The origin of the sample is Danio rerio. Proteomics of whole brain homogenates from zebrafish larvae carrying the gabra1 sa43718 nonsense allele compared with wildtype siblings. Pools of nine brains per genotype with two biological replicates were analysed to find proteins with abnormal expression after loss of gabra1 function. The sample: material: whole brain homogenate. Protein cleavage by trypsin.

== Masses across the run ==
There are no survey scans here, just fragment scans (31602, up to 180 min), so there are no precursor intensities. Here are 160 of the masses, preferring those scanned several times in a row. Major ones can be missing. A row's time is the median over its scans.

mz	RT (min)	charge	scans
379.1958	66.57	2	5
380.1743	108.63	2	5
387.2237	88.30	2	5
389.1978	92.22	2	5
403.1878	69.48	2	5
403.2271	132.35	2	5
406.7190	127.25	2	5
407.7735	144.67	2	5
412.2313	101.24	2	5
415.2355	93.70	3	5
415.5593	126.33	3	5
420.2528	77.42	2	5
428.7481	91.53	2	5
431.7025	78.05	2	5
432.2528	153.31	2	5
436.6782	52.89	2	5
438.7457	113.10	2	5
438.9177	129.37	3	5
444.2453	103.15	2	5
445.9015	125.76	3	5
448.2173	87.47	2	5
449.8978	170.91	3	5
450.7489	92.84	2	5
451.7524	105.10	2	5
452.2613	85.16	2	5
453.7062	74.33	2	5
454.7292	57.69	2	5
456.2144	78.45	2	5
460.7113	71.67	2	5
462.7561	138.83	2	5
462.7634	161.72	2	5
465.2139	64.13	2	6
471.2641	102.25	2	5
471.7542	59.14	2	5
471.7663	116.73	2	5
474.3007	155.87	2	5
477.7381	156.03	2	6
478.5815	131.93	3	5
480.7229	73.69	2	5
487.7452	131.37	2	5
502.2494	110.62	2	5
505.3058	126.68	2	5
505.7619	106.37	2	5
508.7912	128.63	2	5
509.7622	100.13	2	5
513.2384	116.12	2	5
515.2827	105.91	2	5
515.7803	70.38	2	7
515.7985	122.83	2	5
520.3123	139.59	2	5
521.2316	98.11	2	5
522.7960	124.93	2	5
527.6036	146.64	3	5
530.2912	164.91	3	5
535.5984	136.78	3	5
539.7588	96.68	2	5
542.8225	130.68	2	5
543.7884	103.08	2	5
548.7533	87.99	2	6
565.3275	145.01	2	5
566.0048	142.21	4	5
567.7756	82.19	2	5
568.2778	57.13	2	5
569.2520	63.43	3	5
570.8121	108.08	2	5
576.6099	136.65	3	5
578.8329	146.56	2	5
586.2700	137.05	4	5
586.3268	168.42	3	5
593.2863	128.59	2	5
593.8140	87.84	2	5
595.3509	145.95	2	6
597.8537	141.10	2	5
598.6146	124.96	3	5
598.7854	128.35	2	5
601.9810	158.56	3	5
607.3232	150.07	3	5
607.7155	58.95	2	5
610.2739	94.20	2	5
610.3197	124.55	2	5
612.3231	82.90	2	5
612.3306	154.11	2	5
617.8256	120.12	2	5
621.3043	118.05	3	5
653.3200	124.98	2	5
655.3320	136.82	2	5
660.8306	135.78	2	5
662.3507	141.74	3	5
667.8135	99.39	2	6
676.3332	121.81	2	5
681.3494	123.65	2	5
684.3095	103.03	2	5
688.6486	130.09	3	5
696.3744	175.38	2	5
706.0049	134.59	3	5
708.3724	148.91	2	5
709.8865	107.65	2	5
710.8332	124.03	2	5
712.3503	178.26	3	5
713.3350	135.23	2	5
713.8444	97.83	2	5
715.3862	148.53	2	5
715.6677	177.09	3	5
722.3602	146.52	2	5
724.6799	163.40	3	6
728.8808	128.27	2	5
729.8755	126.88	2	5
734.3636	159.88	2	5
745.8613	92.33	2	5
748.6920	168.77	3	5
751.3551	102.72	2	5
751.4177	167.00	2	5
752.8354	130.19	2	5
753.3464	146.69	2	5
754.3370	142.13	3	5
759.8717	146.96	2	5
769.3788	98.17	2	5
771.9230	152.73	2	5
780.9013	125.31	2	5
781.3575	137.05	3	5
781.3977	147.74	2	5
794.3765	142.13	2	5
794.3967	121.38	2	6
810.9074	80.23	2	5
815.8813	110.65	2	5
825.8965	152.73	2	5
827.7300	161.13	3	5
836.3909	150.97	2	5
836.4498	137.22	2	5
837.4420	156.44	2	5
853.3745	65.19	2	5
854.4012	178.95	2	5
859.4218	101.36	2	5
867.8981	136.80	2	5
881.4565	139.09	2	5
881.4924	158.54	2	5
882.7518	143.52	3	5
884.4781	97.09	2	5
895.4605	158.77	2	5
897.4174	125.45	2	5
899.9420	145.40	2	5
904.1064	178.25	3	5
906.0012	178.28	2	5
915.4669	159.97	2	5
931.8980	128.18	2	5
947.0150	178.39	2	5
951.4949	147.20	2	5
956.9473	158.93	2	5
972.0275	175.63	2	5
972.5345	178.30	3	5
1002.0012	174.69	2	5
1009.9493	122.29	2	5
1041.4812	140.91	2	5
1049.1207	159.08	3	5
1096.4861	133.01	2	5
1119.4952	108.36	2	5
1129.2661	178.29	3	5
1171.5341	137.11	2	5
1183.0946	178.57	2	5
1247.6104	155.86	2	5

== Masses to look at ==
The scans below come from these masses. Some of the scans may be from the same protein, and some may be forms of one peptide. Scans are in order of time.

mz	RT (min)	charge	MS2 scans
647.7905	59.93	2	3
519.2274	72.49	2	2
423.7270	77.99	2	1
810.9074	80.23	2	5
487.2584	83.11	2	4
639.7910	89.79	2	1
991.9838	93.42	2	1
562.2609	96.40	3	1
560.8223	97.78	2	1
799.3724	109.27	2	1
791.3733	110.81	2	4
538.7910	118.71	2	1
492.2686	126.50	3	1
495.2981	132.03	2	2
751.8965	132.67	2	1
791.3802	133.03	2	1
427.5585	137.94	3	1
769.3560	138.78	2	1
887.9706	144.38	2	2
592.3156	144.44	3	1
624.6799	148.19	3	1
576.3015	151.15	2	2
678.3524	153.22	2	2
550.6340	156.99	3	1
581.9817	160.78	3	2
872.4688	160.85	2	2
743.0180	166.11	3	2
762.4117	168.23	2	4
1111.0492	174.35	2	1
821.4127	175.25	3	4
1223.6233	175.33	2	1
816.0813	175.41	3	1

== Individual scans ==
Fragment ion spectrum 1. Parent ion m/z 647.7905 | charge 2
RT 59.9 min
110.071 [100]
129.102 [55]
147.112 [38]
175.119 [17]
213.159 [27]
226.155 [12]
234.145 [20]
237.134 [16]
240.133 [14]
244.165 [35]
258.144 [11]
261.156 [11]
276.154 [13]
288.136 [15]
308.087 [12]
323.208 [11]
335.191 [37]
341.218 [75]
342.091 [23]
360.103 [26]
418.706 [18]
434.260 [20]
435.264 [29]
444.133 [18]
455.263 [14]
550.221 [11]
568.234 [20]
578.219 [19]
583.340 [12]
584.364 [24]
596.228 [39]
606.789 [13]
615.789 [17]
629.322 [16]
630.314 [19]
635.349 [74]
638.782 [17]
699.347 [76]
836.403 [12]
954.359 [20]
Interpreted peaks: [(147.112, "y1+"), (244.165, "y2+"), (341.218, "y3+"), (455.263, "y4+"), (699.347, "y6+"), (836.403, "y7+"), (418.706, "y7++"), (360.103, "b3+"), (596.228, "b5+"), (954.359, "b8+"), (129.102, "y1-H2O+"), (226.155, "y2-H2O+"), (323.208, "y3-H2O+"), (635.349, "y6-CH4SO+"), (342.091, "b3-H2O+"), (578.219, "b5-H2O+"), (568.234, "a5+"), (615.789, "precursor-CH4SO++"), (638.782, "precursor-H2O++"), (237.134, "VH internal"), (110.071, "imm(H)")]
Candidate sequences: {"EDDVHPM[Oxidation]NPPK": "99%"}
Protein: Myosin, heavy polypeptide 1.1, skeletal muscle (myhz1.1, B8A568)

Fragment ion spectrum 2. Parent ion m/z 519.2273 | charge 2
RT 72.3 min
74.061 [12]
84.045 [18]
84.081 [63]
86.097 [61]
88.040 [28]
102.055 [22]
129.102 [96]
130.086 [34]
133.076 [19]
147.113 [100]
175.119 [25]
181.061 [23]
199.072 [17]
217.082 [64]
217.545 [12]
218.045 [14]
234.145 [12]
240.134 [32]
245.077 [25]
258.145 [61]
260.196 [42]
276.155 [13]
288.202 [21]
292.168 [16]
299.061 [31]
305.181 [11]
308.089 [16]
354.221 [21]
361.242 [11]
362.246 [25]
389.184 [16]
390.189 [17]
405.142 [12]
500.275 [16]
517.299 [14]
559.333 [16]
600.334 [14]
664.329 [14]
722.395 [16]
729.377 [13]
Interpreted peaks: [(147.113, "y1+"), (260.196, "y2+"), (517.299, "y4+"), (664.329, "y5+"), (245.077, "b2+"), (129.102, "y1-H2O+"), (130.086, "y1-NH3+"), (500.275, "y4-NH3+"), (600.334, "y5-CH4SO+"), (729.377, "y6-CH4SO+"), (88.040, "a1+"), (217.082, "a2+"), (405.142, "M[Oxidation]EQ internal"), (84.045, "imm(E-H2O)"), (84.081, "imm(K-NH3)"), (86.097, "imm(L/I)"), (102.055, "imm(E)")]
Candidate sequences: {"DEEM[Oxidation]EQIK": "99%"}
Protein: a variant or close relative of Myosin, heavy polypeptide 1.1, skeletal muscle (myhz1.1, B8A568)

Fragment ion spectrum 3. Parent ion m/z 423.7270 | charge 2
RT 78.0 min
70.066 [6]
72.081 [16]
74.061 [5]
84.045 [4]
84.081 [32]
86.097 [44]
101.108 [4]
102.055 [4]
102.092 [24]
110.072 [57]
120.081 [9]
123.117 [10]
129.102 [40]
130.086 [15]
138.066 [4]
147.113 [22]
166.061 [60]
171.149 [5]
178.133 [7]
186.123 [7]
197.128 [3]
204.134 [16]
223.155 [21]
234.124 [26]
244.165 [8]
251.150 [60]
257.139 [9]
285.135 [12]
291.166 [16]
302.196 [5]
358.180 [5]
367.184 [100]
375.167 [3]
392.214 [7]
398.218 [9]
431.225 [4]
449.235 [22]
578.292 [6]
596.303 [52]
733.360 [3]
Interpreted peaks: [(147.113, "y1+"), (204.134, "y2+"), (291.166, "y3+"), (392.214, "y4+"), (449.235, "y5+"), (596.303, "y6+"), (733.360, "y7+"), (367.184, "y7++"), (251.150, "b2+"), (398.218, "b3+"), (129.102, "y1-H2O+"), (130.086, "y1-NH3+"), (186.123, "y2-H2O+"), (431.225, "y5-H2O+"), (578.292, "y6-H2O+"), (358.180, "y7-H2O++"), (223.155, "a2+"), (257.139, "HF-CO internal"), (285.135, "HF internal"), (74.061, "imm(T)"), (84.081, "imm(K-NH3)"), (86.097, "imm(L/I)"), (101.108, "imm(K)"), (110.072, "imm(H)"), (120.081, "imm(F)")]
Candidate sequences: {"IHFGTSGK": "95%"}
Protein: Myosin, heavy polypeptide 1.1, skeletal muscle (myhz1.1, B8A568)

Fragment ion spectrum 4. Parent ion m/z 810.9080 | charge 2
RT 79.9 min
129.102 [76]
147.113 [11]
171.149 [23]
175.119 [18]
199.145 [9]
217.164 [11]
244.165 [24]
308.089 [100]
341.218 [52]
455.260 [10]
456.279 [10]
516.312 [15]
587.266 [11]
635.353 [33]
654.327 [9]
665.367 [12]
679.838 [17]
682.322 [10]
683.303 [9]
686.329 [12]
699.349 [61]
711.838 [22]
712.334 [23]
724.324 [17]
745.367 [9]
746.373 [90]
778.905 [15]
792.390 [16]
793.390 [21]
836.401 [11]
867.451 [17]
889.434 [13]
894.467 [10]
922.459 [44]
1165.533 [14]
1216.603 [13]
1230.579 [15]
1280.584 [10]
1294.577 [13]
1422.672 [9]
Against scan 1, this peptide measures about 326.24 Da heavier. Recurring here: scan 1's y1+, y2+, y3+, y4+, y6+ and y7+. Moved by the same mass: that scan's b3+ to 686.329 (b6+ here), b5+ to 922.459 (b8+ here), b8+ to 1280.584 (b11+ here).
Interpreted peaks: [(147.113, "y1+"), (244.165, "y2+"), (341.218, "y3+"), (455.260, "y4+"), (699.349, "y6+"), (836.401, "y7+"), (1165.533, "y10+"), (1294.577, "y11+"), (1422.672, "y12+"), (711.838, "y12++"), (199.145, "b2+"), (456.279, "b4+"), (686.329, "b6+"), (922.459, "b8+"), (1280.584, "b11+"), (129.102, "y1-H2O+"), (635.353, "y6-CH4SO+"), (682.322, "y6-NH3+"), (1230.579, "y11-CH4SO+"), (679.838, "y12-CH4SO++"), (171.149, "a2+"), (894.467, "a8+"), (778.905, "precursor-CH4SO++"), (712.334, "y12++ iso1")]
Candidate sequences: {"VVKEDDVHPM[Oxidation]NPPK": "99%"}
Protein: Myosin, heavy polypeptide 1.1, skeletal muscle (myhz1.1, B8A568)

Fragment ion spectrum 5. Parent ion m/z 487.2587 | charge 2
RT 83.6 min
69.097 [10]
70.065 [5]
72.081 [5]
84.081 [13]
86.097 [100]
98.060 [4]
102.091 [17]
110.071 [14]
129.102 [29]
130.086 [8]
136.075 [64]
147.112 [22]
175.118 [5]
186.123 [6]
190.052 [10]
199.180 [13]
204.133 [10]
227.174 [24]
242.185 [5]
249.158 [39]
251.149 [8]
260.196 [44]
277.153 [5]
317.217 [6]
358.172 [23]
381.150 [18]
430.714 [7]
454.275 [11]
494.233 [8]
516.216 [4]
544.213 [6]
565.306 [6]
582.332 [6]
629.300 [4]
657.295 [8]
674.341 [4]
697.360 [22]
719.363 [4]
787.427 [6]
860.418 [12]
Interpreted peaks: [(147.112, "y1+"), (204.133, "y2+"), (317.217, "y3+"), (454.275, "y4+"), (582.332, "y5+"), (697.360, "y6+"), (860.418, "y7+"), (430.714, "y7++"), (277.153, "b2+"), (657.295, "b5+"), (129.102, "y1-H2O+"), (130.086, "y1-NH3+"), (186.123, "y2-H2O+"), (565.306, "y5-NH3+"), (249.158, "a2+"), (629.300, "a5+"), (251.149, "HL internal"), (381.150, "DQH internal"), (494.233, "DQHL internal"), (544.213, "YDQH internal"), (84.081, "imm(K-NH3)"), (86.097, "imm(L/I)"), (110.071, "imm(H)"), (136.075, "imm(Y)")]
Candidate sequences: {"LYDQHLGK": "99%"}
Protein: Myosin, heavy polypeptide 1.1, skeletal muscle (myhz1.1, B8A568)

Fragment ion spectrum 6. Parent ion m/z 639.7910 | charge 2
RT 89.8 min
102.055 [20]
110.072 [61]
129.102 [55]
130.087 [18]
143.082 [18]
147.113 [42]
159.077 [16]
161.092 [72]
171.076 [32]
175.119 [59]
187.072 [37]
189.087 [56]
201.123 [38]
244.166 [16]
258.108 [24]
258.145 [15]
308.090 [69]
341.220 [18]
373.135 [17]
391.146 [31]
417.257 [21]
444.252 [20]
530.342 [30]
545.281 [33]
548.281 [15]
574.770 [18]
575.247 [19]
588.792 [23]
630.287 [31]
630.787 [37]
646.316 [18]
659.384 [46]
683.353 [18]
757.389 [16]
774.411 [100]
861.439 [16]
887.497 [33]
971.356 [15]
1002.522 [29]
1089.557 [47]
Relative to scan 1, the neutral mass is about 16.00 Da lighter. The peaks in common include scan 1's y1+, y2+ and y3+. Shifted by that mass: scan 1's y6+ to 683.353.
Interpreted peaks: [(147.113, "y1+"), (244.166, "y2+"), (341.220, "y3+"), (683.353, "y6+"), (129.102, "y1-H2O+"), (130.087, "y1-NH3+"), (102.055, "a1+"), (630.787, "precursor-H2O++"), (110.072, "imm(H)")]
Candidate sequences: {"EDDVHPMNPPK": "90%"}
Protein: Myosin, heavy polypeptide 1.1, skeletal muscle (myhz1.1, B8A568)
Probably mixed in: TSSDIDELNRK, charge 2, m/z 639.32; its peaks: b2+ 189.087, b4+ 391.146, y3+ 417.257, y4+ 530.342, y5+ 659.384, y6+ 774.411, y7+ 887.497, y8+ 1002.522, y9+ 1089.557

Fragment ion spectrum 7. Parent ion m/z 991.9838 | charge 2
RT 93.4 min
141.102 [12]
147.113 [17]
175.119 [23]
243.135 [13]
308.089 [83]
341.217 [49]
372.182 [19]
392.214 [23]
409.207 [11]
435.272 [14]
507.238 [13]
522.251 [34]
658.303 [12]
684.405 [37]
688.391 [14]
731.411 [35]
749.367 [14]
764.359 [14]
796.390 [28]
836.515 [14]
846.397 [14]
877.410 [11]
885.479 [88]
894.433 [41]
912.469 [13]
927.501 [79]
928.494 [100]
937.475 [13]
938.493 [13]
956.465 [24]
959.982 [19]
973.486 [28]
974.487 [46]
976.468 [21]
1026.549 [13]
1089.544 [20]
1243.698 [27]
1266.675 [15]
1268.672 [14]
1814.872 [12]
Interpreted peaks: [(147.113, "y1+"), (409.207, "y3+"), (731.411, "y6+"), (1089.544, "y9+"), (658.303, "b6+"), (894.433, "b8+"), (928.494, "y8-CH4SO+"), (974.487, "y8-H2O+"), (877.410, "b8-NH3+"), (973.486, "b9-H2O+"), (959.982, "precursor-CH4SO++")]
Candidate sequences: {"VAKEDDVHPM[Oxidation]NPPKFDK": "90%"}
Protein: a variant or close relative of Myosin, heavy polypeptide 1.1, skeletal muscle (myhz1.1, B8A568)

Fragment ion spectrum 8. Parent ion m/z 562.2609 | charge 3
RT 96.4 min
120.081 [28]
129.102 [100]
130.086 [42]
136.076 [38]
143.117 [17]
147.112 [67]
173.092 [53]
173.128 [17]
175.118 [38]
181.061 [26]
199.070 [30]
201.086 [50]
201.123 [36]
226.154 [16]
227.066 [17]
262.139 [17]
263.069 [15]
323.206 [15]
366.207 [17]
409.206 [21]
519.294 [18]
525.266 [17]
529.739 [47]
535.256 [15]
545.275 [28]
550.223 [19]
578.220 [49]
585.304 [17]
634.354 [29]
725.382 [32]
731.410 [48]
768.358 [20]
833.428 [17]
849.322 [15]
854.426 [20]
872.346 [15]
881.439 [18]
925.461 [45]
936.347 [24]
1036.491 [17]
Compared with scan 7, the neutral mass is about 298.19 Da lighter. Recurring here: scan 7's y1+, y3+ and y6+.
Interpreted peaks: [(147.112, "y1+"), (262.139, "y2+"), (409.206, "y3+"), (634.354, "y5+"), (731.410, "y6+"), (366.207, "y6++"), (545.275, "y9++"), (129.102, "y1-H2O+"), (130.086, "y1-NH3+"), (519.294, "y4-H2O+"), (227.066, "b2-H2O+"), (578.220, "b5-H2O+"), (936.347, "b8-H2O+"), (323.206, "PPK internal"), (585.304, "PPKFD internal"), (120.081, "imm(F)")]
Candidate sequences: {"EDDVHPM[Oxidation]NPPKFDK": "90%"}
Protein: Myosin, heavy polypeptide 1.1, skeletal muscle (myhz1.1, B8A568)

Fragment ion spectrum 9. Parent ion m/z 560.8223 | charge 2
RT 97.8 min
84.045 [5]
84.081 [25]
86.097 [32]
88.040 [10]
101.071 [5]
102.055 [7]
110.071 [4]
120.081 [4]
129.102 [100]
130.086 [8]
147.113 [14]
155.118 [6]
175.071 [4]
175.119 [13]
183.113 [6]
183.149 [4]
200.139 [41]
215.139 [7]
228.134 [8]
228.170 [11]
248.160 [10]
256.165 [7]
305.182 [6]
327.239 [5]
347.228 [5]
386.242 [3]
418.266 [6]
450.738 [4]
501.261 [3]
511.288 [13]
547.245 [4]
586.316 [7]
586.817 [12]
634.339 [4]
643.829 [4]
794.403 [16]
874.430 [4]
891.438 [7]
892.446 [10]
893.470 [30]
Interpreted peaks: [(147.113, "y1+"), (248.160, "y2+"), (347.228, "y3+"), (794.403, "y7+"), (893.470, "y8+"), (511.288, "y9++"), (228.170, "b2+"), (327.239, "b3+"), (129.102, "y1-H2O+"), (130.086, "y1-NH3+"), (84.045, "imm(E-H2O)"), (84.081, "imm(K-NH3)"), (102.055, "imm(E)"), (120.081, "imm(F)")]
Candidate sequences: {"VKVGNEFVTK": "99%"}
Protein: Myosin, heavy polypeptide 1.1, skeletal muscle (myhz1.1, B8A568)

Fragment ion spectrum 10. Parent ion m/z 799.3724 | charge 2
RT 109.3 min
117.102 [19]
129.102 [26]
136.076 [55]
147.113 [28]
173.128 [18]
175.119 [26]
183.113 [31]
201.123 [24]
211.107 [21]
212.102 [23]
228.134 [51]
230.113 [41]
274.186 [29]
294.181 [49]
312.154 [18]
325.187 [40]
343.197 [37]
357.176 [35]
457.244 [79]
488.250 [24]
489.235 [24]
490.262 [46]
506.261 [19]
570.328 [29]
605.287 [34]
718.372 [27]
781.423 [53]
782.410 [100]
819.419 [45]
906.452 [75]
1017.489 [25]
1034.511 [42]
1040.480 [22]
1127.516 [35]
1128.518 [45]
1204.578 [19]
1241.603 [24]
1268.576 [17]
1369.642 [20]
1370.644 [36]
Interpreted peaks: [(175.119, "y1+"), (274.186, "y2+"), (490.262, "y4+"), (605.287, "y5+"), (718.372, "y6+"), (819.419, "y7+"), (906.452, "y8+"), (1034.511, "y9+"), (1268.576, "y11+"), (201.123, "b2+"), (1017.489, "y9-NH3+"), (1204.578, "y11-CH4SO+"), (183.113, "b2-H2O+"), (312.154, "b3-H2O+"), (173.128, "a2+")]
Candidate sequences: {"VTESM[Oxidation]QSTLDSEVR": "99%"}
Protein: a variant or close relative of Myosin, heavy polypeptide 1.1, skeletal muscle (myhz1.1, B8A568)
Probably mixed in: VQELSSSSSSTELSR, charge 2, m/z 798.89; its peaks: b2+ 228.134, b3+ 357.176, y10+ 1040.480, y11+ 1127.516, y13+ 1369.642

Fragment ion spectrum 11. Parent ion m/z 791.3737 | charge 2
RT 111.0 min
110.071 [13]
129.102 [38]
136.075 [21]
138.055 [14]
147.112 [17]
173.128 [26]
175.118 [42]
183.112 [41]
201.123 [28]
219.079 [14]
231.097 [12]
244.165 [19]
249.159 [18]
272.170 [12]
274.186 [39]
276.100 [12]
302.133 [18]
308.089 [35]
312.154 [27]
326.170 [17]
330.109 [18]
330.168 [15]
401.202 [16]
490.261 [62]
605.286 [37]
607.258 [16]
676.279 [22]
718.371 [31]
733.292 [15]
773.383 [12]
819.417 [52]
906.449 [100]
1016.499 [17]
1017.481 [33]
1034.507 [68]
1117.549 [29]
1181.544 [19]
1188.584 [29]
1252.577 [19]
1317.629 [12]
Interpreted peaks: [(175.118, "y1+"), (274.186, "y2+"), (490.261, "y4+"), (605.286, "y5+"), (718.371, "y6+"), (819.417, "y7+"), (906.449, "y8+"), (1034.507, "y9+"), (1181.544, "y10+"), (1252.577, "y11+"), (201.123, "b2+"), (330.168, "b3+"), (401.202, "b4+"), (1016.499, "y9-H2O+"), (1017.481, "y9-NH3+"), (1117.549, "y10-CH4SO+"), (1188.584, "y11-CH4SO+"), (1317.629, "y12-CH4SO+"), (183.112, "b2-H2O+"), (312.154, "b3-H2O+"), (173.128, "a2+"), (219.079, "AM[Oxidation] internal"), (231.097, "TE internal"), (276.100, "M[Oxidation]Q internal"), (302.133, "TEA internal")]
Candidate sequences: {"VTEAM[Oxidation]QSTLDSEVR": "99%"}
Protein: a variant or close relative of Myosin, heavy polypeptide 1.1, skeletal muscle (myhz1.1, B8A568)

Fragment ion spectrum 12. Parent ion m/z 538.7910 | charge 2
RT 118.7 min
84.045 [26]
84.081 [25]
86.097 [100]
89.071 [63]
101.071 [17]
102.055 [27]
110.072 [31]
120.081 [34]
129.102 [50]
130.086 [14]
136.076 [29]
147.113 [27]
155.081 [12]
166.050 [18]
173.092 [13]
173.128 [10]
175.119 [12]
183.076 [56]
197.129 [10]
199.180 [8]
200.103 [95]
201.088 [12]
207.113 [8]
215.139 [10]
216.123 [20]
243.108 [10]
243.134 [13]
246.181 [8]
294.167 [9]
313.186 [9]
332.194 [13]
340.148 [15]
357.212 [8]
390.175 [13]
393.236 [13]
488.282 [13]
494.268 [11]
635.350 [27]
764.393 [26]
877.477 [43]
Interpreted peaks: [(147.113, "y1+"), (246.181, "y2+"), (488.282, "y4+"), (635.350, "y5+"), (764.393, "y6+"), (877.477, "y7+"), (200.103, "b2+"), (313.186, "b3+"), (129.102, "y1-H2O+"), (130.086, "y1-NH3+"), (357.212, "y3-NH3+"), (494.268, "y8-H2O++"), (183.076, "b2-NH3+"), (215.139, "LE-CO internal"), (243.108, "NQ internal"), (243.134, "LE internal"), (390.175, "FNQ internal"), (84.045, "imm(E-H2O)"), (84.081, "imm(K-NH3)"), (86.097, "imm(L/I)"), (101.071, "imm(Q)"), (102.055, "imm(E)"), (120.081, "imm(F)")]
Candidate sequences: {"AQLEFNQVK": "99%"}
Protein: a variant or close relative of Myosin, heavy polypeptide 1.1, skeletal muscle (myhz1.1, B8A568)

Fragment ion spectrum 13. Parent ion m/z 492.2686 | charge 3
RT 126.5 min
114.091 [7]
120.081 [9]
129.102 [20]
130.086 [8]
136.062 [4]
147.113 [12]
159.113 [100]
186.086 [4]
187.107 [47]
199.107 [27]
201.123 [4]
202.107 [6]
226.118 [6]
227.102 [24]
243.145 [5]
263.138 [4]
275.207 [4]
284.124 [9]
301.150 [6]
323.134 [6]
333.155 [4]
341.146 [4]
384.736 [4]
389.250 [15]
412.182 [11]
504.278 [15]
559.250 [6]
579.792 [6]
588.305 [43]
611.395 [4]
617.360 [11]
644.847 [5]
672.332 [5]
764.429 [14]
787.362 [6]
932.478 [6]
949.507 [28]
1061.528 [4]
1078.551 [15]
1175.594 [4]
Interpreted peaks: [(147.113, "y1+"), (275.207, "y2+"), (389.250, "y3+"), (504.278, "y4+"), (617.360, "y5+"), (764.429, "y6+"), (949.507, "y8+"), (1078.551, "y9+"), (1175.594, "y10+"), (588.305, "y10++"), (644.847, "y11++"), (187.107, "b2+"), (129.102, "y1-H2O+"), (130.086, "y1-NH3+"), (932.478, "y8-NH3+"), (1061.528, "y9-NH3+"), (579.792, "y10-NH3++"), (159.113, "a2+"), (186.086, "GQ internal"), (199.107, "PE-CO internal"), (227.102, "PE internal"), (243.145, "NK internal"), (284.124, "PEG internal"), (333.155, "GQF internal"), (412.182, "PEGQ internal"), (559.250, "PEGQF internal"), (672.332, "PEGQFI internal"), (120.081, "imm(F)")]
Candidate sequences: {"SVIPEGQFIDNKK": "99%"}
Protein: Myosin, heavy polypeptide 1.1, skeletal muscle (myhz1.1, B8A568)

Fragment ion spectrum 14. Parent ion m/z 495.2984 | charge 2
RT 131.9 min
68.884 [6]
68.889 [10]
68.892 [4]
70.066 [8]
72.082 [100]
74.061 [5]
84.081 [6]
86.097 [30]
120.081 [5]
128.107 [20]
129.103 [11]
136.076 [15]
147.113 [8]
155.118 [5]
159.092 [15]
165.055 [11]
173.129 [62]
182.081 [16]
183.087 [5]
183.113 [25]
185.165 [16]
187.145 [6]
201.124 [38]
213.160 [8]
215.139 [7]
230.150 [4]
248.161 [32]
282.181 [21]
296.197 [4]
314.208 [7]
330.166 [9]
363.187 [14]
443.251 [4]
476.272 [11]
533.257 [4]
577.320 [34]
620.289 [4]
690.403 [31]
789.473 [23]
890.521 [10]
Interpreted peaks: [(147.113, "y1+"), (248.161, "y2+"), (363.187, "y3+"), (476.272, "y4+"), (577.320, "y5+"), (690.403, "y6+"), (789.473, "y7+"), (890.521, "y8+"), (201.124, "b2+"), (129.103, "y1-H2O+"), (230.150, "y2-H2O+"), (183.113, "b2-H2O+"), (282.181, "b3-H2O+"), (173.129, "a2+"), (185.165, "VI-CO internal"), (187.145, "IT-CO internal"), (213.160, "VI internal"), (215.139, "IT internal"), (296.197, "TVI-H2O internal"), (314.208, "TVI internal"), (330.166, "TLD internal"), (443.251, "ITLD internal"), (72.082, "imm(V)"), (74.061, "imm(T)"), (84.081, "imm(K-NH3)"), (86.097, "imm(L/I)")]
Candidate sequences: {"VTVITLDTK": "99%"}
Protein: Myosin, heavy polypeptide 1.1, skeletal muscle (myhz1.1, B8A568)

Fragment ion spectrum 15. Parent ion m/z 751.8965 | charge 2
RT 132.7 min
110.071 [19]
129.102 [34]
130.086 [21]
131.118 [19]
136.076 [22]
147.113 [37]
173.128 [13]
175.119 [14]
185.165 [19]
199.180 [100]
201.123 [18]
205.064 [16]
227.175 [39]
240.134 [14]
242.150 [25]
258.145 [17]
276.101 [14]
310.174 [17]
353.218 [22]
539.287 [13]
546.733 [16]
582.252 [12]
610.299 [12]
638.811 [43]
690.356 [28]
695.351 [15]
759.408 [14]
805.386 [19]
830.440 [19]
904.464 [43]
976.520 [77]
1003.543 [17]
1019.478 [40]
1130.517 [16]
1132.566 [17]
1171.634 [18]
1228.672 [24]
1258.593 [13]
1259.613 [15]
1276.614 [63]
Interpreted peaks: [(147.113, "y1+"), (310.174, "y2+"), (539.287, "y4+"), (1019.478, "y8+"), (1132.566, "y9+"), (610.299, "y10++"), (1276.614, "y11+"), (638.811, "y11++"), (695.351, "y12++"), (227.175, "b2+"), (129.102, "y1-H2O+"), (130.086, "y1-NH3+"), (1258.593, "y11-H2O+"), (353.218, "b4-H2O+"), (199.180, "a2+"), (173.128, "SL-CO internal"), (201.123, "SL internal"), (240.134, "LGS-H2O internal"), (258.145, "LGS internal"), (110.071, "imm(H)"), (136.076, "imm(Y)")]
Candidate sequences: {"LLGSLDIDHTQYK": "99%"}
Protein: a variant or close relative of Myosin, heavy polypeptide 1.1, skeletal muscle (myhz1.1, B8A568)

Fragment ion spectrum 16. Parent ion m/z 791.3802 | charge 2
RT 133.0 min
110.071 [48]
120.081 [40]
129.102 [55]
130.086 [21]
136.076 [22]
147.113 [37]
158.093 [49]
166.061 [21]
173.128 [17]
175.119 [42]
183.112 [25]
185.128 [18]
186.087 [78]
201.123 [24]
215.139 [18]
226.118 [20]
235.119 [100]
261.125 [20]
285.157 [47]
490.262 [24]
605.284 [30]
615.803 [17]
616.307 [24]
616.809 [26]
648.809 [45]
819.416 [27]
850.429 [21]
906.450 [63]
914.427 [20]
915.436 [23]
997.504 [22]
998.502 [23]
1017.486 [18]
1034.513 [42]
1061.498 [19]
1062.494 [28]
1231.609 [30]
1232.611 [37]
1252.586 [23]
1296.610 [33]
Relative to scan 10, the neutral mass is about 15.98 Da lighter. Recurring here: scan 10's b2+, y1+, y4+, y5+, y7+, y8+ and y9+. Moved by the same mass: scan 10's y11+ to 1252.586.
Interpreted peaks: [(175.119, "y1+"), (490.262, "y4+"), (605.284, "y5+"), (819.416, "y7+"), (906.450, "y8+"), (1034.513, "y9+"), (1252.586, "y11+"), (201.123, "b2+"), (158.093, "y1-NH3+"), (1017.486, "y9-NH3+"), (183.112, "b2-H2O+"), (173.128, "a2+")]
Candidate sequences: {"VTESMQSTLDSEVR": "50%", "VTEAM[Oxidation]QSTLDSEVR": "25%", "ITDSMQSTLDSEVR": "15%"}
Protein: a variant or close relative of Myosin, heavy polypeptide 1.1, skeletal muscle (myhz1.1, B8A568), if the peptide is right

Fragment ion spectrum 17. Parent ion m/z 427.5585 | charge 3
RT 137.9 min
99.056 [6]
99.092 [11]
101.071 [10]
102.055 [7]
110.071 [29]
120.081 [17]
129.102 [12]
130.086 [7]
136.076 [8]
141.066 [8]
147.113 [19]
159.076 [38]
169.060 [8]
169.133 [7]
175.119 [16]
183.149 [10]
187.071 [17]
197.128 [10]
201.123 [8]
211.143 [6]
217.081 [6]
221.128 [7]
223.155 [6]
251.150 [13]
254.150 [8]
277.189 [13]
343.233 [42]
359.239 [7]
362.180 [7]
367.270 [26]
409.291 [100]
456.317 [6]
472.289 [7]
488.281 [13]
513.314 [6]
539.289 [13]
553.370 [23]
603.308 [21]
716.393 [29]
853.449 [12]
Interpreted peaks: [(175.119, "y1+"), (359.239, "y3+"), (488.281, "y4+"), (603.308, "y5+"), (716.393, "y6+"), (853.449, "y7+"), (187.071, "b2+"), (539.289, "y9-NH3++"), (169.060, "b2-H2O+"), (159.076, "a2+"), (101.071, "imm(Q)"), (102.055, "imm(E)"), (110.071, "imm(H)")]
Candidate sequences: {"DAQLHLDEAIR": "50%", "DAQLHLDEALR": "50%"}
Protein: a variant or close relative of Myosin, heavy polypeptide 1.1, skeletal muscle (myhz1.1, B8A568)

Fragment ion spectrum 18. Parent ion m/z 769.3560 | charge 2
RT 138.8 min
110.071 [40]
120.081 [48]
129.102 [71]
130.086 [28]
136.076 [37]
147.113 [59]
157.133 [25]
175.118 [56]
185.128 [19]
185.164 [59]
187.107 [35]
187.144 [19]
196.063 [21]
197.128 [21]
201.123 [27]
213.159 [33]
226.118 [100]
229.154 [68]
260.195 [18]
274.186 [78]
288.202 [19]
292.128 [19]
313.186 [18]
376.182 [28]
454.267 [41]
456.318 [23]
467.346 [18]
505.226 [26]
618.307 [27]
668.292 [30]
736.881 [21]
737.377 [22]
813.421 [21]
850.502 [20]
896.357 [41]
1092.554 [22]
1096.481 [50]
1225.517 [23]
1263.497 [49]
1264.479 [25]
Interpreted peaks: [(147.113, "y1+"), (376.182, "y3+"), (505.226, "y4+"), (618.307, "y5+"), (129.102, "y1-H2O+"), (130.086, "y1-NH3+"), (197.128, "b2-H2O+"), (187.144, "a2+")]
Candidate sequences: {"LTQESVM[Oxidation]DLENDK": "90%"}
Protein: a variant or close relative of Myosin, heavy polypeptide 1.1, skeletal muscle (myhz1.1, B8A568)

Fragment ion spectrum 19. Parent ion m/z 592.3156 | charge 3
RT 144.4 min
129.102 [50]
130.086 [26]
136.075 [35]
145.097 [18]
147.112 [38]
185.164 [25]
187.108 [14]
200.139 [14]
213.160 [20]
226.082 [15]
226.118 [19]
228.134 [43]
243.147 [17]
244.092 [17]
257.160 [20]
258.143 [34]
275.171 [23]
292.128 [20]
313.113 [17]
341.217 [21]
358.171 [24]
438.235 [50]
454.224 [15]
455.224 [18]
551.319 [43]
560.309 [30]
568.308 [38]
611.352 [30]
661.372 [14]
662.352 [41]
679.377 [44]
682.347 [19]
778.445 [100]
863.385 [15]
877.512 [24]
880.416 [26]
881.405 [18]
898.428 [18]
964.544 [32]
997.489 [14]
Interpreted peaks: [(147.112, "y1+"), (275.171, "y2+"), (438.235, "y3+"), (551.319, "y4+"), (679.377, "y5+"), (778.445, "y6+"), (877.512, "y7+"), (964.544, "y8+"), (243.147, "b2+"), (358.171, "b3+"), (455.224, "b4+"), (568.308, "b5+"), (682.347, "b6+"), (898.428, "b8+"), (997.489, "b9+"), (129.102, "y1-H2O+"), (130.086, "y1-NH3+"), (257.160, "y2-H2O+"), (258.143, "y2-NH3+"), (662.352, "y5-NH3+"), (226.118, "b2-NH3+"), (880.416, "b8-H2O+"), (881.405, "b8-NH3+"), (187.108, "SV internal"), (200.139, "LN-CO internal"), (226.082, "NE-H2O internal"), (228.134, "LN internal"), (244.092, "NE internal"), (292.128, "YQ internal"), (341.217, "VQL internal"), (136.075, "imm(Y)")]
Candidate sequences: {"NKDPLNESVVQLYQK": "99%"}
Protein: Myosin, heavy polypeptide 1.1, skeletal muscle (myhz1.1, B8A568)

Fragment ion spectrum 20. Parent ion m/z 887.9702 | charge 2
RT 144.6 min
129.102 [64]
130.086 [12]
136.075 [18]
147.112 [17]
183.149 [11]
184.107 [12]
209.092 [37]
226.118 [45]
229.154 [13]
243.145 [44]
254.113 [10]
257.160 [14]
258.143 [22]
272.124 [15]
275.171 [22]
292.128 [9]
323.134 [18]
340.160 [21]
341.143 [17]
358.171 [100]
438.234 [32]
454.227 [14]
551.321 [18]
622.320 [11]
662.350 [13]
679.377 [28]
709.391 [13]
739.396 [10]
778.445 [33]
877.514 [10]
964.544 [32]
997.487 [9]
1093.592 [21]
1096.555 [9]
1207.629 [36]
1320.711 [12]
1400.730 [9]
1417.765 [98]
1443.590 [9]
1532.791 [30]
The same neutral mass as scan 19, at another charge and at about the same time. Shared peaks include that scan's y1+, y2+, y3+, y4+, y5+, y6+, y7+ and y8+.
Interpreted peaks: [(147.112, "y1+"), (275.171, "y2+"), (438.234, "y3+"), (551.321, "y4+"), (679.377, "y5+"), (778.445, "y6+"), (877.514, "y7+"), (964.544, "y8+"), (1093.592, "y9+"), (1207.629, "y10+"), (1320.711, "y11+"), (1417.765, "y12+"), (709.391, "y12++"), (1532.791, "y13+"), (243.145, "b2+"), (358.171, "b3+"), (997.487, "b9+"), (1096.555, "b10+"), (129.102, "y1-H2O+"), (130.086, "y1-NH3+"), (257.160, "y2-H2O+"), (258.143, "y2-NH3+"), (662.350, "y5-NH3+"), (1400.730, "y12-NH3+"), (226.118, "b2-NH3+"), (340.160, "b3-H2O+"), (341.143, "b3-NH3+"), (292.128, "YQ internal"), (454.227, "PLNE internal"), (136.075, "imm(Y)")]
Candidate sequences: {"NKDPLNESVVQLYQK": "99%"}
Protein: Myosin, heavy polypeptide 1.1, skeletal muscle (myhz1.1, B8A568)

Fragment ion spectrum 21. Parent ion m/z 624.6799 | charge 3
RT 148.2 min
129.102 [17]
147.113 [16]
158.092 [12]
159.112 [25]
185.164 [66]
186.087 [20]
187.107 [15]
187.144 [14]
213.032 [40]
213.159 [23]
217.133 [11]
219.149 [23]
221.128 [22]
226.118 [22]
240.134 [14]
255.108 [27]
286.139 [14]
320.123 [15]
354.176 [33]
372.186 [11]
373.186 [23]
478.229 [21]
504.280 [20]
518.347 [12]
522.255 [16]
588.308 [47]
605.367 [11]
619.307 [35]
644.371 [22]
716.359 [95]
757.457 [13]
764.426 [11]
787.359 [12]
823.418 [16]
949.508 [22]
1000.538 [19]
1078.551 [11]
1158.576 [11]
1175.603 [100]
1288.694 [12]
Relative to scan 13, this peptide measures about 397.23 Da heavier. Recurring here: that scan's y1+, y4+, y6+, y8+, y9+, y10+ and y10++.
Interpreted peaks: [(147.113, "y1+"), (504.280, "y4+"), (764.426, "y6+"), (949.508, "y8+"), (1078.551, "y9+"), (1175.603, "y10+"), (588.308, "y10++"), (1288.694, "y11+"), (213.159, "b2+"), (129.102, "y1-H2O+"), (1158.576, "y10-NH3+"), (185.164, "a2+"), (372.186, "NASV internal")]
Candidate sequences: {"VLNASVIPEGQFIDNKK": "99%"}
Protein: Myosin, heavy polypeptide 1.1, skeletal muscle (myhz1.1, B8A568)

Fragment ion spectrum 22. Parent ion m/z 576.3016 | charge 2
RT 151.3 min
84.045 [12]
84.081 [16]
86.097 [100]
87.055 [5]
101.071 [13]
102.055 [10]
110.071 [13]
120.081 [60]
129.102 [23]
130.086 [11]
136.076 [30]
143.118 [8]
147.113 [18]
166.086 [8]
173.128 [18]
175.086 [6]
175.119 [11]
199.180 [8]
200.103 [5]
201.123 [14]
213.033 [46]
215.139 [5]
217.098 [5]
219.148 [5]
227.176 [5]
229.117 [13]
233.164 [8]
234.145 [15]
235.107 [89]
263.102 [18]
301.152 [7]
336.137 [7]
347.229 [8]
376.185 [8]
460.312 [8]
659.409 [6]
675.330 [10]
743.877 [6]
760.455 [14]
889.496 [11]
Interpreted peaks: [(147.113, "y1+"), (234.145, "y2+"), (347.229, "y3+"), (460.312, "y4+"), (659.409, "y6+"), (760.455, "y7+"), (889.496, "y8+"), (263.102, "b2+"), (129.102, "y1-H2O+"), (130.086, "y1-NH3+"), (235.107, "a2+"), (173.128, "LS-CO internal"), (199.180, "LL-CO internal"), (200.103, "AQ internal"), (201.123, "LS internal"), (227.176, "LL internal"), (301.152, "TAQ internal"), (84.045, "imm(E-H2O)"), (84.081, "imm(K-NH3)"), (86.097, "imm(L/I)"), (101.071, "imm(Q)"), (102.055, "imm(E)"), (120.081, "imm(F)")]
Candidate sequences: {"DFETAQLLSK": "99%"}
Protein: a variant or close relative of Myosin, heavy polypeptide 1.1, skeletal muscle (myhz1.1, B8A568)

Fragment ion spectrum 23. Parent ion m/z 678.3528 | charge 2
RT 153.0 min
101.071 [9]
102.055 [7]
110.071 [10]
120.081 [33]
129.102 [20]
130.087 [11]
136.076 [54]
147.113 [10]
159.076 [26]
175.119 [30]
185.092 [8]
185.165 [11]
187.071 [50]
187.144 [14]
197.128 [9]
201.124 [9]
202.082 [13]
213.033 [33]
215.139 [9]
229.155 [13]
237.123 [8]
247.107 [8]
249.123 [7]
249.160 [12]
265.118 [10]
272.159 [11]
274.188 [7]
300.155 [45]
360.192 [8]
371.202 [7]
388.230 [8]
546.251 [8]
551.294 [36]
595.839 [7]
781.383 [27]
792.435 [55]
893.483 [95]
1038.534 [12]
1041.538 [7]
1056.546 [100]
Interpreted peaks: [(175.119, "y1+"), (274.188, "y2+"), (388.230, "y3+"), (551.294, "y4+"), (792.435, "y6+"), (893.483, "y7+"), (1056.546, "y8+"), (187.071, "b2+"), (300.155, "b3+"), (371.202, "y3-NH3+"), (1038.534, "y8-H2O+"), (546.251, "b5-H2O+"), (159.076, "a2+"), (272.159, "a3+"), (187.144, "TI-CO internal"), (197.128, "TI-H2O internal"), (215.139, "TI internal"), (237.123, "YT-CO internal"), (247.107, "YT-H2O internal"), (265.118, "YT internal"), (101.071, "imm(Q)"), (136.076, "imm(Y)")]
Candidate sequences: {"DAIYTIQYNVR": "99%"}
Protein: Myosin, heavy polypeptide 1.1, skeletal muscle (myhz1.1, B8A568)

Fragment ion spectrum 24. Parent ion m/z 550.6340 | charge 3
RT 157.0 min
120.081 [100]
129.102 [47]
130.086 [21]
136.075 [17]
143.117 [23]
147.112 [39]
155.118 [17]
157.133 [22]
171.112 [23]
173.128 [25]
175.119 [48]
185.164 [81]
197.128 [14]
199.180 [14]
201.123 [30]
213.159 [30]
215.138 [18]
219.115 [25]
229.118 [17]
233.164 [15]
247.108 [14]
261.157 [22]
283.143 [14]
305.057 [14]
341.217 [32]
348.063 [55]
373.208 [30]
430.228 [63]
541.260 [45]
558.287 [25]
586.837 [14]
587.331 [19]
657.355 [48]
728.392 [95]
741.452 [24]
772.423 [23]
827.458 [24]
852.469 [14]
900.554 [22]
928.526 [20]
Interpreted peaks: [(147.112, "y1+"), (373.208, "y3+"), (430.228, "y4+"), (558.287, "y5+"), (657.355, "y6+"), (728.392, "y7+"), (827.458, "y8+"), (213.159, "b2+"), (341.217, "b3+"), (129.102, "y1-H2O+"), (130.086, "y1-NH3+"), (541.260, "y5-NH3+"), (185.164, "a2+"), (143.117, "VA-CO internal"), (171.112, "VA internal"), (173.128, "TV-CO internal"), (201.123, "TV internal"), (120.081, "imm(F)"), (136.075, "imm(Y)")]
Candidate sequences: {"VIQYFATVAVQGPEK": "99%"}
Protein: Myosin, heavy polypeptide 1.1, skeletal muscle (myhz1.1, B8A568)

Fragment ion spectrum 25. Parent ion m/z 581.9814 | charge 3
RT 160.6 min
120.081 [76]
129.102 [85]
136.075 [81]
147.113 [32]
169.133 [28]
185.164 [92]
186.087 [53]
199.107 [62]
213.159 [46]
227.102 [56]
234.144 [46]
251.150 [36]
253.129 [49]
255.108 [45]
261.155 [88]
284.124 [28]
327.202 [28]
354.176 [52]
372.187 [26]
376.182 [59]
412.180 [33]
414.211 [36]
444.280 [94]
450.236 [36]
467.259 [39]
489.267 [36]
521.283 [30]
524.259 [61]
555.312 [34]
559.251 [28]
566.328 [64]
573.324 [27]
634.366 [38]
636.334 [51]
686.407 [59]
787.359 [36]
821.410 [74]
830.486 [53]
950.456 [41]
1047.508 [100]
Against scan 21, this peptide measures about 128.10 Da lighter. Recurring here: that scan's b2+ and y1+. Moved by the same mass: that scan's y4+ to 376.182 (y3+ here), y6+ to 636.334 (y5+ here), y8+ to 821.410 (y7+ here), y9+ to 950.456 (y8+ here), y10+ to 1047.508 (y9+ here).
Interpreted peaks: [(147.113, "y1+"), (261.155, "y2+"), (376.182, "y3+"), (489.267, "y4+"), (636.334, "y5+"), (821.410, "y7+"), (950.456, "y8+"), (1047.508, "y9+"), (524.259, "y9++"), (213.159, "b2+"), (327.202, "b3+"), (129.102, "y1-H2O+"), (467.259, "b5-H2O+"), (566.328, "b6-H2O+"), (185.164, "a2+"), (186.087, "NA internal"), (199.107, "PE-CO internal"), (227.102, "PE internal"), (284.124, "PEG internal"), (372.187, "NASV internal"), (412.180, "PEGQ internal"), (559.251, "PEGQF internal"), (120.081, "imm(F)")]
Candidate sequences: {"VLNASVIPEGQFIDNK": "99%"}
Protein: Myosin, heavy polypeptide 1.1, skeletal muscle (myhz1.1, B8A568)
Probably mixed in: IHYLDTTTLIEPISK, charge 3, m/z 581.99; its peaks: y2+ 234.144, b2+ 251.150, b3+ 414.211, y4+ 444.280, y5+ 573.324, y6+ 686.407

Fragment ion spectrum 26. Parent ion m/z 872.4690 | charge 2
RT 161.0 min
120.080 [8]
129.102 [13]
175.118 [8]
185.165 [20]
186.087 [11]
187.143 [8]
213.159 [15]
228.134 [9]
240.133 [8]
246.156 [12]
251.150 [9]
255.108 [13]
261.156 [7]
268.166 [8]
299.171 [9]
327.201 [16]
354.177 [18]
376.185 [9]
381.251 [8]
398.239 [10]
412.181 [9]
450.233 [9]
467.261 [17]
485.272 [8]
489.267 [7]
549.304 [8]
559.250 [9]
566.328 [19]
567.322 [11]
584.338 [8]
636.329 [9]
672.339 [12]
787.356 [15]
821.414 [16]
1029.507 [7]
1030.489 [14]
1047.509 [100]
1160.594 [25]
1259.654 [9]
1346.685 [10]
Same neutral mass as scan 25, at another charge and at about the same time. The peaks in common include that scan's b2+, b3+, y2+, y3+, y4+, y5+, y7+ and y9+.
Interpreted peaks: [(261.156, "y2+"), (376.185, "y3+"), (489.267, "y4+"), (636.329, "y5+"), (821.414, "y7+"), (1047.509, "y9+"), (1160.594, "y10+"), (1259.654, "y11+"), (1346.685, "y12+"), (213.159, "b2+"), (327.201, "b3+"), (398.239, "b4+"), (485.272, "b5+"), (584.338, "b6+"), (129.102, "y1-H2O+"), (1029.507, "y9-H2O+"), (1030.489, "y9-NH3+"), (467.261, "b5-H2O+"), (566.328, "b6-H2O+"), (185.165, "a2+"), (186.087, "NA internal"), (228.134, "LN internal"), (299.171, "LNA internal"), (412.181, "PEGQ internal"), (559.250, "PEGQF internal"), (120.080, "imm(F)")]
Candidate sequences: {"VLNASVIPEGQFIDNK": "99%"}
Protein: Myosin, heavy polypeptide 1.1, skeletal muscle (myhz1.1, B8A568)

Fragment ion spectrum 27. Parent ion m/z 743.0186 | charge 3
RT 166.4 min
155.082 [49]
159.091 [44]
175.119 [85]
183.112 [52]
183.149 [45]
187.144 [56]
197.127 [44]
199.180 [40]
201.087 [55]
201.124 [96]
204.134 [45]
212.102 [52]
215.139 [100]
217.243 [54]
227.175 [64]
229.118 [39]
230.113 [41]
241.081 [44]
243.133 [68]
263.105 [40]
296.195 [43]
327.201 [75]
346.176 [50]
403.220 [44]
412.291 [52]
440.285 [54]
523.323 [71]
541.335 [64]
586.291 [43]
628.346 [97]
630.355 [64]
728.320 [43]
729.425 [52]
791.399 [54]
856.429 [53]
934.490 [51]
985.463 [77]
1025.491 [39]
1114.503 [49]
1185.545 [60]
Interpreted peaks: [(204.134, "y2+"), (728.320, "y6+"), (985.463, "y9+"), (1114.503, "y10+"), (1185.545, "y11+"), (241.081, "b2-NH3+"), (1025.491, "b9-NH3+"), (230.113, "a2+")]
Candidate sequences: {"QEIQTALEEAEGSLEHEEGK": "90%"}
Protein: a variant or close relative of Myosin, heavy polypeptide 1.1, skeletal muscle (myhz1.1, B8A568)

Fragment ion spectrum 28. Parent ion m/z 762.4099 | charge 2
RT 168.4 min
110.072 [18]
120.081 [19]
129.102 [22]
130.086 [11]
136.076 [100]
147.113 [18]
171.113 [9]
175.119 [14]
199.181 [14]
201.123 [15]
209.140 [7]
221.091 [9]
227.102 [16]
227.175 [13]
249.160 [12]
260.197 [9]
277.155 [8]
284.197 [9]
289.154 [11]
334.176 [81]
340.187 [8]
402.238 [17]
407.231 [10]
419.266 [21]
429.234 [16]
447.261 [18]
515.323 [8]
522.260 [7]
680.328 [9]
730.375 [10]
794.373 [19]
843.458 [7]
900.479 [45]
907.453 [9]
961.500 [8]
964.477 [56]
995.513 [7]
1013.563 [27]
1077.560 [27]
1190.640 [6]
Interpreted peaks: [(147.113, "y1+"), (260.197, "y2+"), (407.231, "y3+"), (522.260, "y4+"), (680.328, "y6+"), (794.373, "y7+"), (907.453, "y8+"), (964.477, "y9+"), (1077.560, "y10+"), (1190.640, "y11+"), (171.113, "b2+"), (334.176, "b3+"), (447.261, "b4+"), (129.102, "y1-H2O+"), (130.086, "y1-NH3+"), (730.375, "y7-CH4SO+"), (843.458, "y8-CH4SO+"), (900.479, "y9-CH4SO+"), (1013.563, "y10-CH4SO+"), (419.266, "a4+"), (199.181, "LL-CO internal"), (221.091, "GY internal"), (227.175, "LL internal"), (249.160, "YL-CO internal"), (277.155, "YL internal"), (284.197, "LLG internal"), (136.076, "imm(Y)")]
Candidate sequences: {"IGYLLGLNSADM[Oxidation]LK": "99%"}
Protein: Myosin, heavy polypeptide 1.1, skeletal muscle (myhz1.1, B8A568)

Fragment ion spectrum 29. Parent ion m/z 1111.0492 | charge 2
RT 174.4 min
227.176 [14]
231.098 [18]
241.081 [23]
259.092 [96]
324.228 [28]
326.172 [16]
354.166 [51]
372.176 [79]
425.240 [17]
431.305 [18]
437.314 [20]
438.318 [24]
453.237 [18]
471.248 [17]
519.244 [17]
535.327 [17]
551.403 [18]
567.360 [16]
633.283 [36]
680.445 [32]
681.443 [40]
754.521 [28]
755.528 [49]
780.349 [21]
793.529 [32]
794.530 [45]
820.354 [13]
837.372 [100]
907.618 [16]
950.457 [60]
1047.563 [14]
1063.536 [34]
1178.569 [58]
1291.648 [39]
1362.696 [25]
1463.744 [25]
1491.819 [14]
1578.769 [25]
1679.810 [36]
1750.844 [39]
Interpreted peaks: [(519.244, "y4+"), (633.283, "y5+"), (780.349, "y6+"), (837.372, "y7+"), (950.457, "y8+"), (1063.536, "y9+"), (1178.569, "y10+"), (1291.648, "y11+"), (1362.696, "y12+"), (1463.744, "y13+"), (1578.769, "y14+"), (1679.810, "y15+"), (1750.844, "y16+"), (259.092, "b2+"), (372.176, "b3+"), (471.248, "b4+"), (820.354, "y7-NH3+"), (241.081, "b2-H2O+"), (354.166, "b3-H2O+"), (453.237, "b4-H2O+"), (231.098, "a2+"), (227.176, "IL internal")]
Candidate sequences: {"EELVATDTAIDILGFNNEEK": "99%"}
Protein: Myosin, heavy polypeptide 1.1, skeletal muscle (myhz1.1, B8A568)

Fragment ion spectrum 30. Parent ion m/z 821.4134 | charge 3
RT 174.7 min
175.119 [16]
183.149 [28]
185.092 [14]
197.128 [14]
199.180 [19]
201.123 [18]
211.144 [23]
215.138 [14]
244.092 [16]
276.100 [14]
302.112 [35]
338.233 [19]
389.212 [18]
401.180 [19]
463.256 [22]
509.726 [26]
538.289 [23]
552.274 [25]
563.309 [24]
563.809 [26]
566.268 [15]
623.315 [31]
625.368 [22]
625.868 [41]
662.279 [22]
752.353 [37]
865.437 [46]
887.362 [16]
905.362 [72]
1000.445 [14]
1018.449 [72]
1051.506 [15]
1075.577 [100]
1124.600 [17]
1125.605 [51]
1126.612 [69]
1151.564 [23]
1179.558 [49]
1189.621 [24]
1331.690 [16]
Interpreted peaks: [(389.212, "y4+"), (552.274, "y5+"), (623.315, "y6+"), (752.353, "y7+"), (865.437, "y8+"), (1075.577, "y10+"), (538.289, "y10++"), (1189.621, "y11+"), (1331.690, "y13+"), (276.100, "b2+"), (662.279, "b6+"), (905.362, "b8+"), (1018.449, "b9+"), (201.123, "y2-NH3+"), (887.362, "b8-H2O+"), (1000.445, "b9-H2O+"), (183.149, "PL-CO internal"), (211.144, "PL internal"), (244.092, "DQ internal")]
Candidate sequences: {"M[Oxidation]QGSLEDQIIAANPLLEAYGNAK": "99%"}
Protein: Myosin, heavy polypeptide 1.1, skeletal muscle (myhz1.1, B8A568)

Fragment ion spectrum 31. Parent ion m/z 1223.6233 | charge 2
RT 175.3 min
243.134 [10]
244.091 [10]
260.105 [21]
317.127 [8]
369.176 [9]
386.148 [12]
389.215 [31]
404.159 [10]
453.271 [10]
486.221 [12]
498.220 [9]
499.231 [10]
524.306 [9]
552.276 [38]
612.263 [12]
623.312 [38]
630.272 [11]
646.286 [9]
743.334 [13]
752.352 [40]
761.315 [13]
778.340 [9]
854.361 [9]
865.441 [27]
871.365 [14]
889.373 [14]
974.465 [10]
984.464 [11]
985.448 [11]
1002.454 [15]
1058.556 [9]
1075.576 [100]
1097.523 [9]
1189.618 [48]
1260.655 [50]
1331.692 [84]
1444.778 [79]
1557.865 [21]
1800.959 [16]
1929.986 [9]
Compared with scan 30, the neutral mass is about 15.99 Da lighter. Shared peaks include that scan's y4+, y5+, y6+, y7+, y8+, y10+, y11+ and y13+. Shifted by that mass: scan 30's b6+ to 646.286, b8+ to 889.373, b9+ to 1002.454.
Interpreted peaks: [(389.215, "y4+"), (552.276, "y5+"), (623.312, "y6+"), (752.352, "y7+"), (865.441, "y8+"), (1075.576, "y10+"), (1189.618, "y11+"), (1260.655, "y12+"), (1331.692, "y13+"), (1444.778, "y14+"), (1557.865, "y15+"), (1800.959, "y17+"), (1929.986, "y18+"), (260.105, "b2+"), (317.127, "b3+"), (404.159, "b4+"), (646.286, "b6+"), (761.315, "b7+"), (889.373, "b8+"), (1002.454, "b9+"), (1058.556, "y10-NH3+"), (386.148, "b4-H2O+"), (499.231, "b5-H2O+"), (871.365, "b8-H2O+"), (1097.523, "b10-H2O+"), (974.465, "a9+"), (243.134, "LE internal"), (244.091, "DQ internal"), (453.271, "PLLE internal"), (486.221, "LEDQ internal"), (524.306, "PLLEA internal")]
Candidate sequences: {"MQGSLEDQIIAANPLLEAYGNAK": "99%"}
Protein: Myosin, heavy polypeptide 1.1, skeletal muscle (myhz1.1, B8A568)

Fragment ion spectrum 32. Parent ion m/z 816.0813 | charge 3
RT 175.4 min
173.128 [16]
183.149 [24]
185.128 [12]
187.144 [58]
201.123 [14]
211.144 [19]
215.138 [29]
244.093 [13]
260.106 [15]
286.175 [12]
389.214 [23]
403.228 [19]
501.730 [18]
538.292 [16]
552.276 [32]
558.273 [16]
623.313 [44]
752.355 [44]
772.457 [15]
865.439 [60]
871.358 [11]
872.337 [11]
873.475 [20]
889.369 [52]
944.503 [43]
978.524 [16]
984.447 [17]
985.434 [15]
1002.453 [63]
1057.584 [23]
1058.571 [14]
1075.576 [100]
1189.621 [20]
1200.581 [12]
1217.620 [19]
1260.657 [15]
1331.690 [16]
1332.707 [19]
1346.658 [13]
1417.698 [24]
The same neutral mass as scan 31, in a different charge state and at about the same time. The peaks in common include that scan's y5+, y6+, y7+, y8+, y10+, y11+, y12+ and y13+.
Interpreted peaks: [(389.214, "y4+"), (552.276, "y5+"), (623.313, "y6+"), (752.355, "y7+"), (865.439, "y8+"), (978.524, "y9+"), (1075.576, "y10+"), (538.292, "y10++"), (1189.621, "y11+"), (1260.657, "y12+"), (1331.690, "y13+"), (260.106, "b2+"), (889.369, "b8+"), (1002.453, "b9+"), (201.123, "y2-NH3+"), (871.358, "b8-H2O+"), (872.337, "b8-NH3+"), (984.447, "b9-H2O+"), (985.434, "b9-NH3+"), (183.149, "PL-CO internal"), (185.128, "IA internal"), (211.144, "PL internal"), (244.093, "DQ internal")]
Candidate sequences: {"MQGSLEDQIIAANPLLEAYGNAK": "99%"}
Protein: Myosin, heavy polypeptide 1.1, skeletal muscle (myhz1.1, B8A568)
Probably mixed in: TIAEC[Carbamidomethyl]LADELINAAK, charge 2, m/z 816.42; its peaks: b2+ 215.138, b3+ 286.175, y4+ 403.228, y9+ 944.503, y10+ 1057.584, y11+ 1217.620, y12+ 1346.658, y13+ 1417.698

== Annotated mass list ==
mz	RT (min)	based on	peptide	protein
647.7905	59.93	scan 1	EDDVHPM[Oxidation]NPPK	myhz1.1
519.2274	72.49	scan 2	DEEM[Oxidation]EQIK	a variant or close relative of myhz1.1
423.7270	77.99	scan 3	IHFGTSGK	myhz1.1
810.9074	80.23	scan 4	VVKEDDVHPM[Oxidation]NPPK	myhz1.1
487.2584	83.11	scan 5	LYDQHLGK	myhz1.1
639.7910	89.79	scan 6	EDDVHPMNPPK	myhz1.1
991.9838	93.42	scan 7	VAKEDDVHPM[Oxidation]NPPKFDK	a variant or close relative of myhz1.1
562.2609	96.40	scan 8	EDDVHPM[Oxidation]NPPKFDK	myhz1.1
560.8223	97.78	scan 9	VKVGNEFVTK	myhz1.1
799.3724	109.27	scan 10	VTESM[Oxidation]QSTLDSEVR	a variant or close relative of myhz1.1
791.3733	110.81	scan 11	VTEAM[Oxidation]QSTLDSEVR	a variant or close relative of myhz1.1
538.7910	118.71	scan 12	AQLEFNQVK	a variant or close relative of myhz1.1
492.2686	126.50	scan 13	SVIPEGQFIDNKK	myhz1.1
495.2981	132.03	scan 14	VTVITLDTK	myhz1.1
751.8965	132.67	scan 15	LLGSLDIDHTQYK	a variant or close relative of myhz1.1
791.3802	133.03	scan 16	VTESMQSTLDSEVR (uncertain)	a variant or close relative of myhz1.1, if the peptide is right
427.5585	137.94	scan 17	DAQLHLDEAIR (I or L uncertain)	a variant or close relative of myhz1.1
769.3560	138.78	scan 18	LTQESVM[Oxidation]DLENDK	a variant or close relative of myhz1.1
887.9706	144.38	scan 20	NKDPLNESVVQLYQK	myhz1.1
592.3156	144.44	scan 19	NKDPLNESVVQLYQK	myhz1.1
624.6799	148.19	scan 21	VLNASVIPEGQFIDNKK	myhz1.1
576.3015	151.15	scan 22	DFETAQLLSK	a variant or close relative of myhz1.1
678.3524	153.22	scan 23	DAIYTIQYNVR	myhz1.1
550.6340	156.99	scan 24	VIQYFATVAVQGPEK	myhz1.1
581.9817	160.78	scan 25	VLNASVIPEGQFIDNK	myhz1.1
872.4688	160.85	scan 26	VLNASVIPEGQFIDNK	myhz1.1
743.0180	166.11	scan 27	QEIQTALEEAEGSLEHEEGK	a variant or close relative of myhz1.1
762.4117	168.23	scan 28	IGYLLGLNSADM[Oxidation]LK	myhz1.1
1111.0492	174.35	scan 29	EELVATDTAIDILGFNNEEK	myhz1.1
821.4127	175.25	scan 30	M[Oxidation]QGSLEDQIIAANPLLEAYGNAK	myhz1.1
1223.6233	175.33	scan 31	MQGSLEDQIIAANPLLEAYGNAK	myhz1.1
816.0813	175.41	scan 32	MQGSLEDQIIAANPLLEAYGNAK	myhz1.1

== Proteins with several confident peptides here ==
- Scans 1, 2, 3, 4, 5, 6, 7, 8, 9, 10, 11, 12, 13, 14, 15, 17, 18, 19, 20, 21, 22, 23, 24, 25, 26, 27, 28, 29, 30, 31 and 32: 26 peptides of Myosin, heavy polypeptide 1.1, skeletal muscle (myhz1.1, B8A568) or of its close relatives. Scan 16 may belong here too.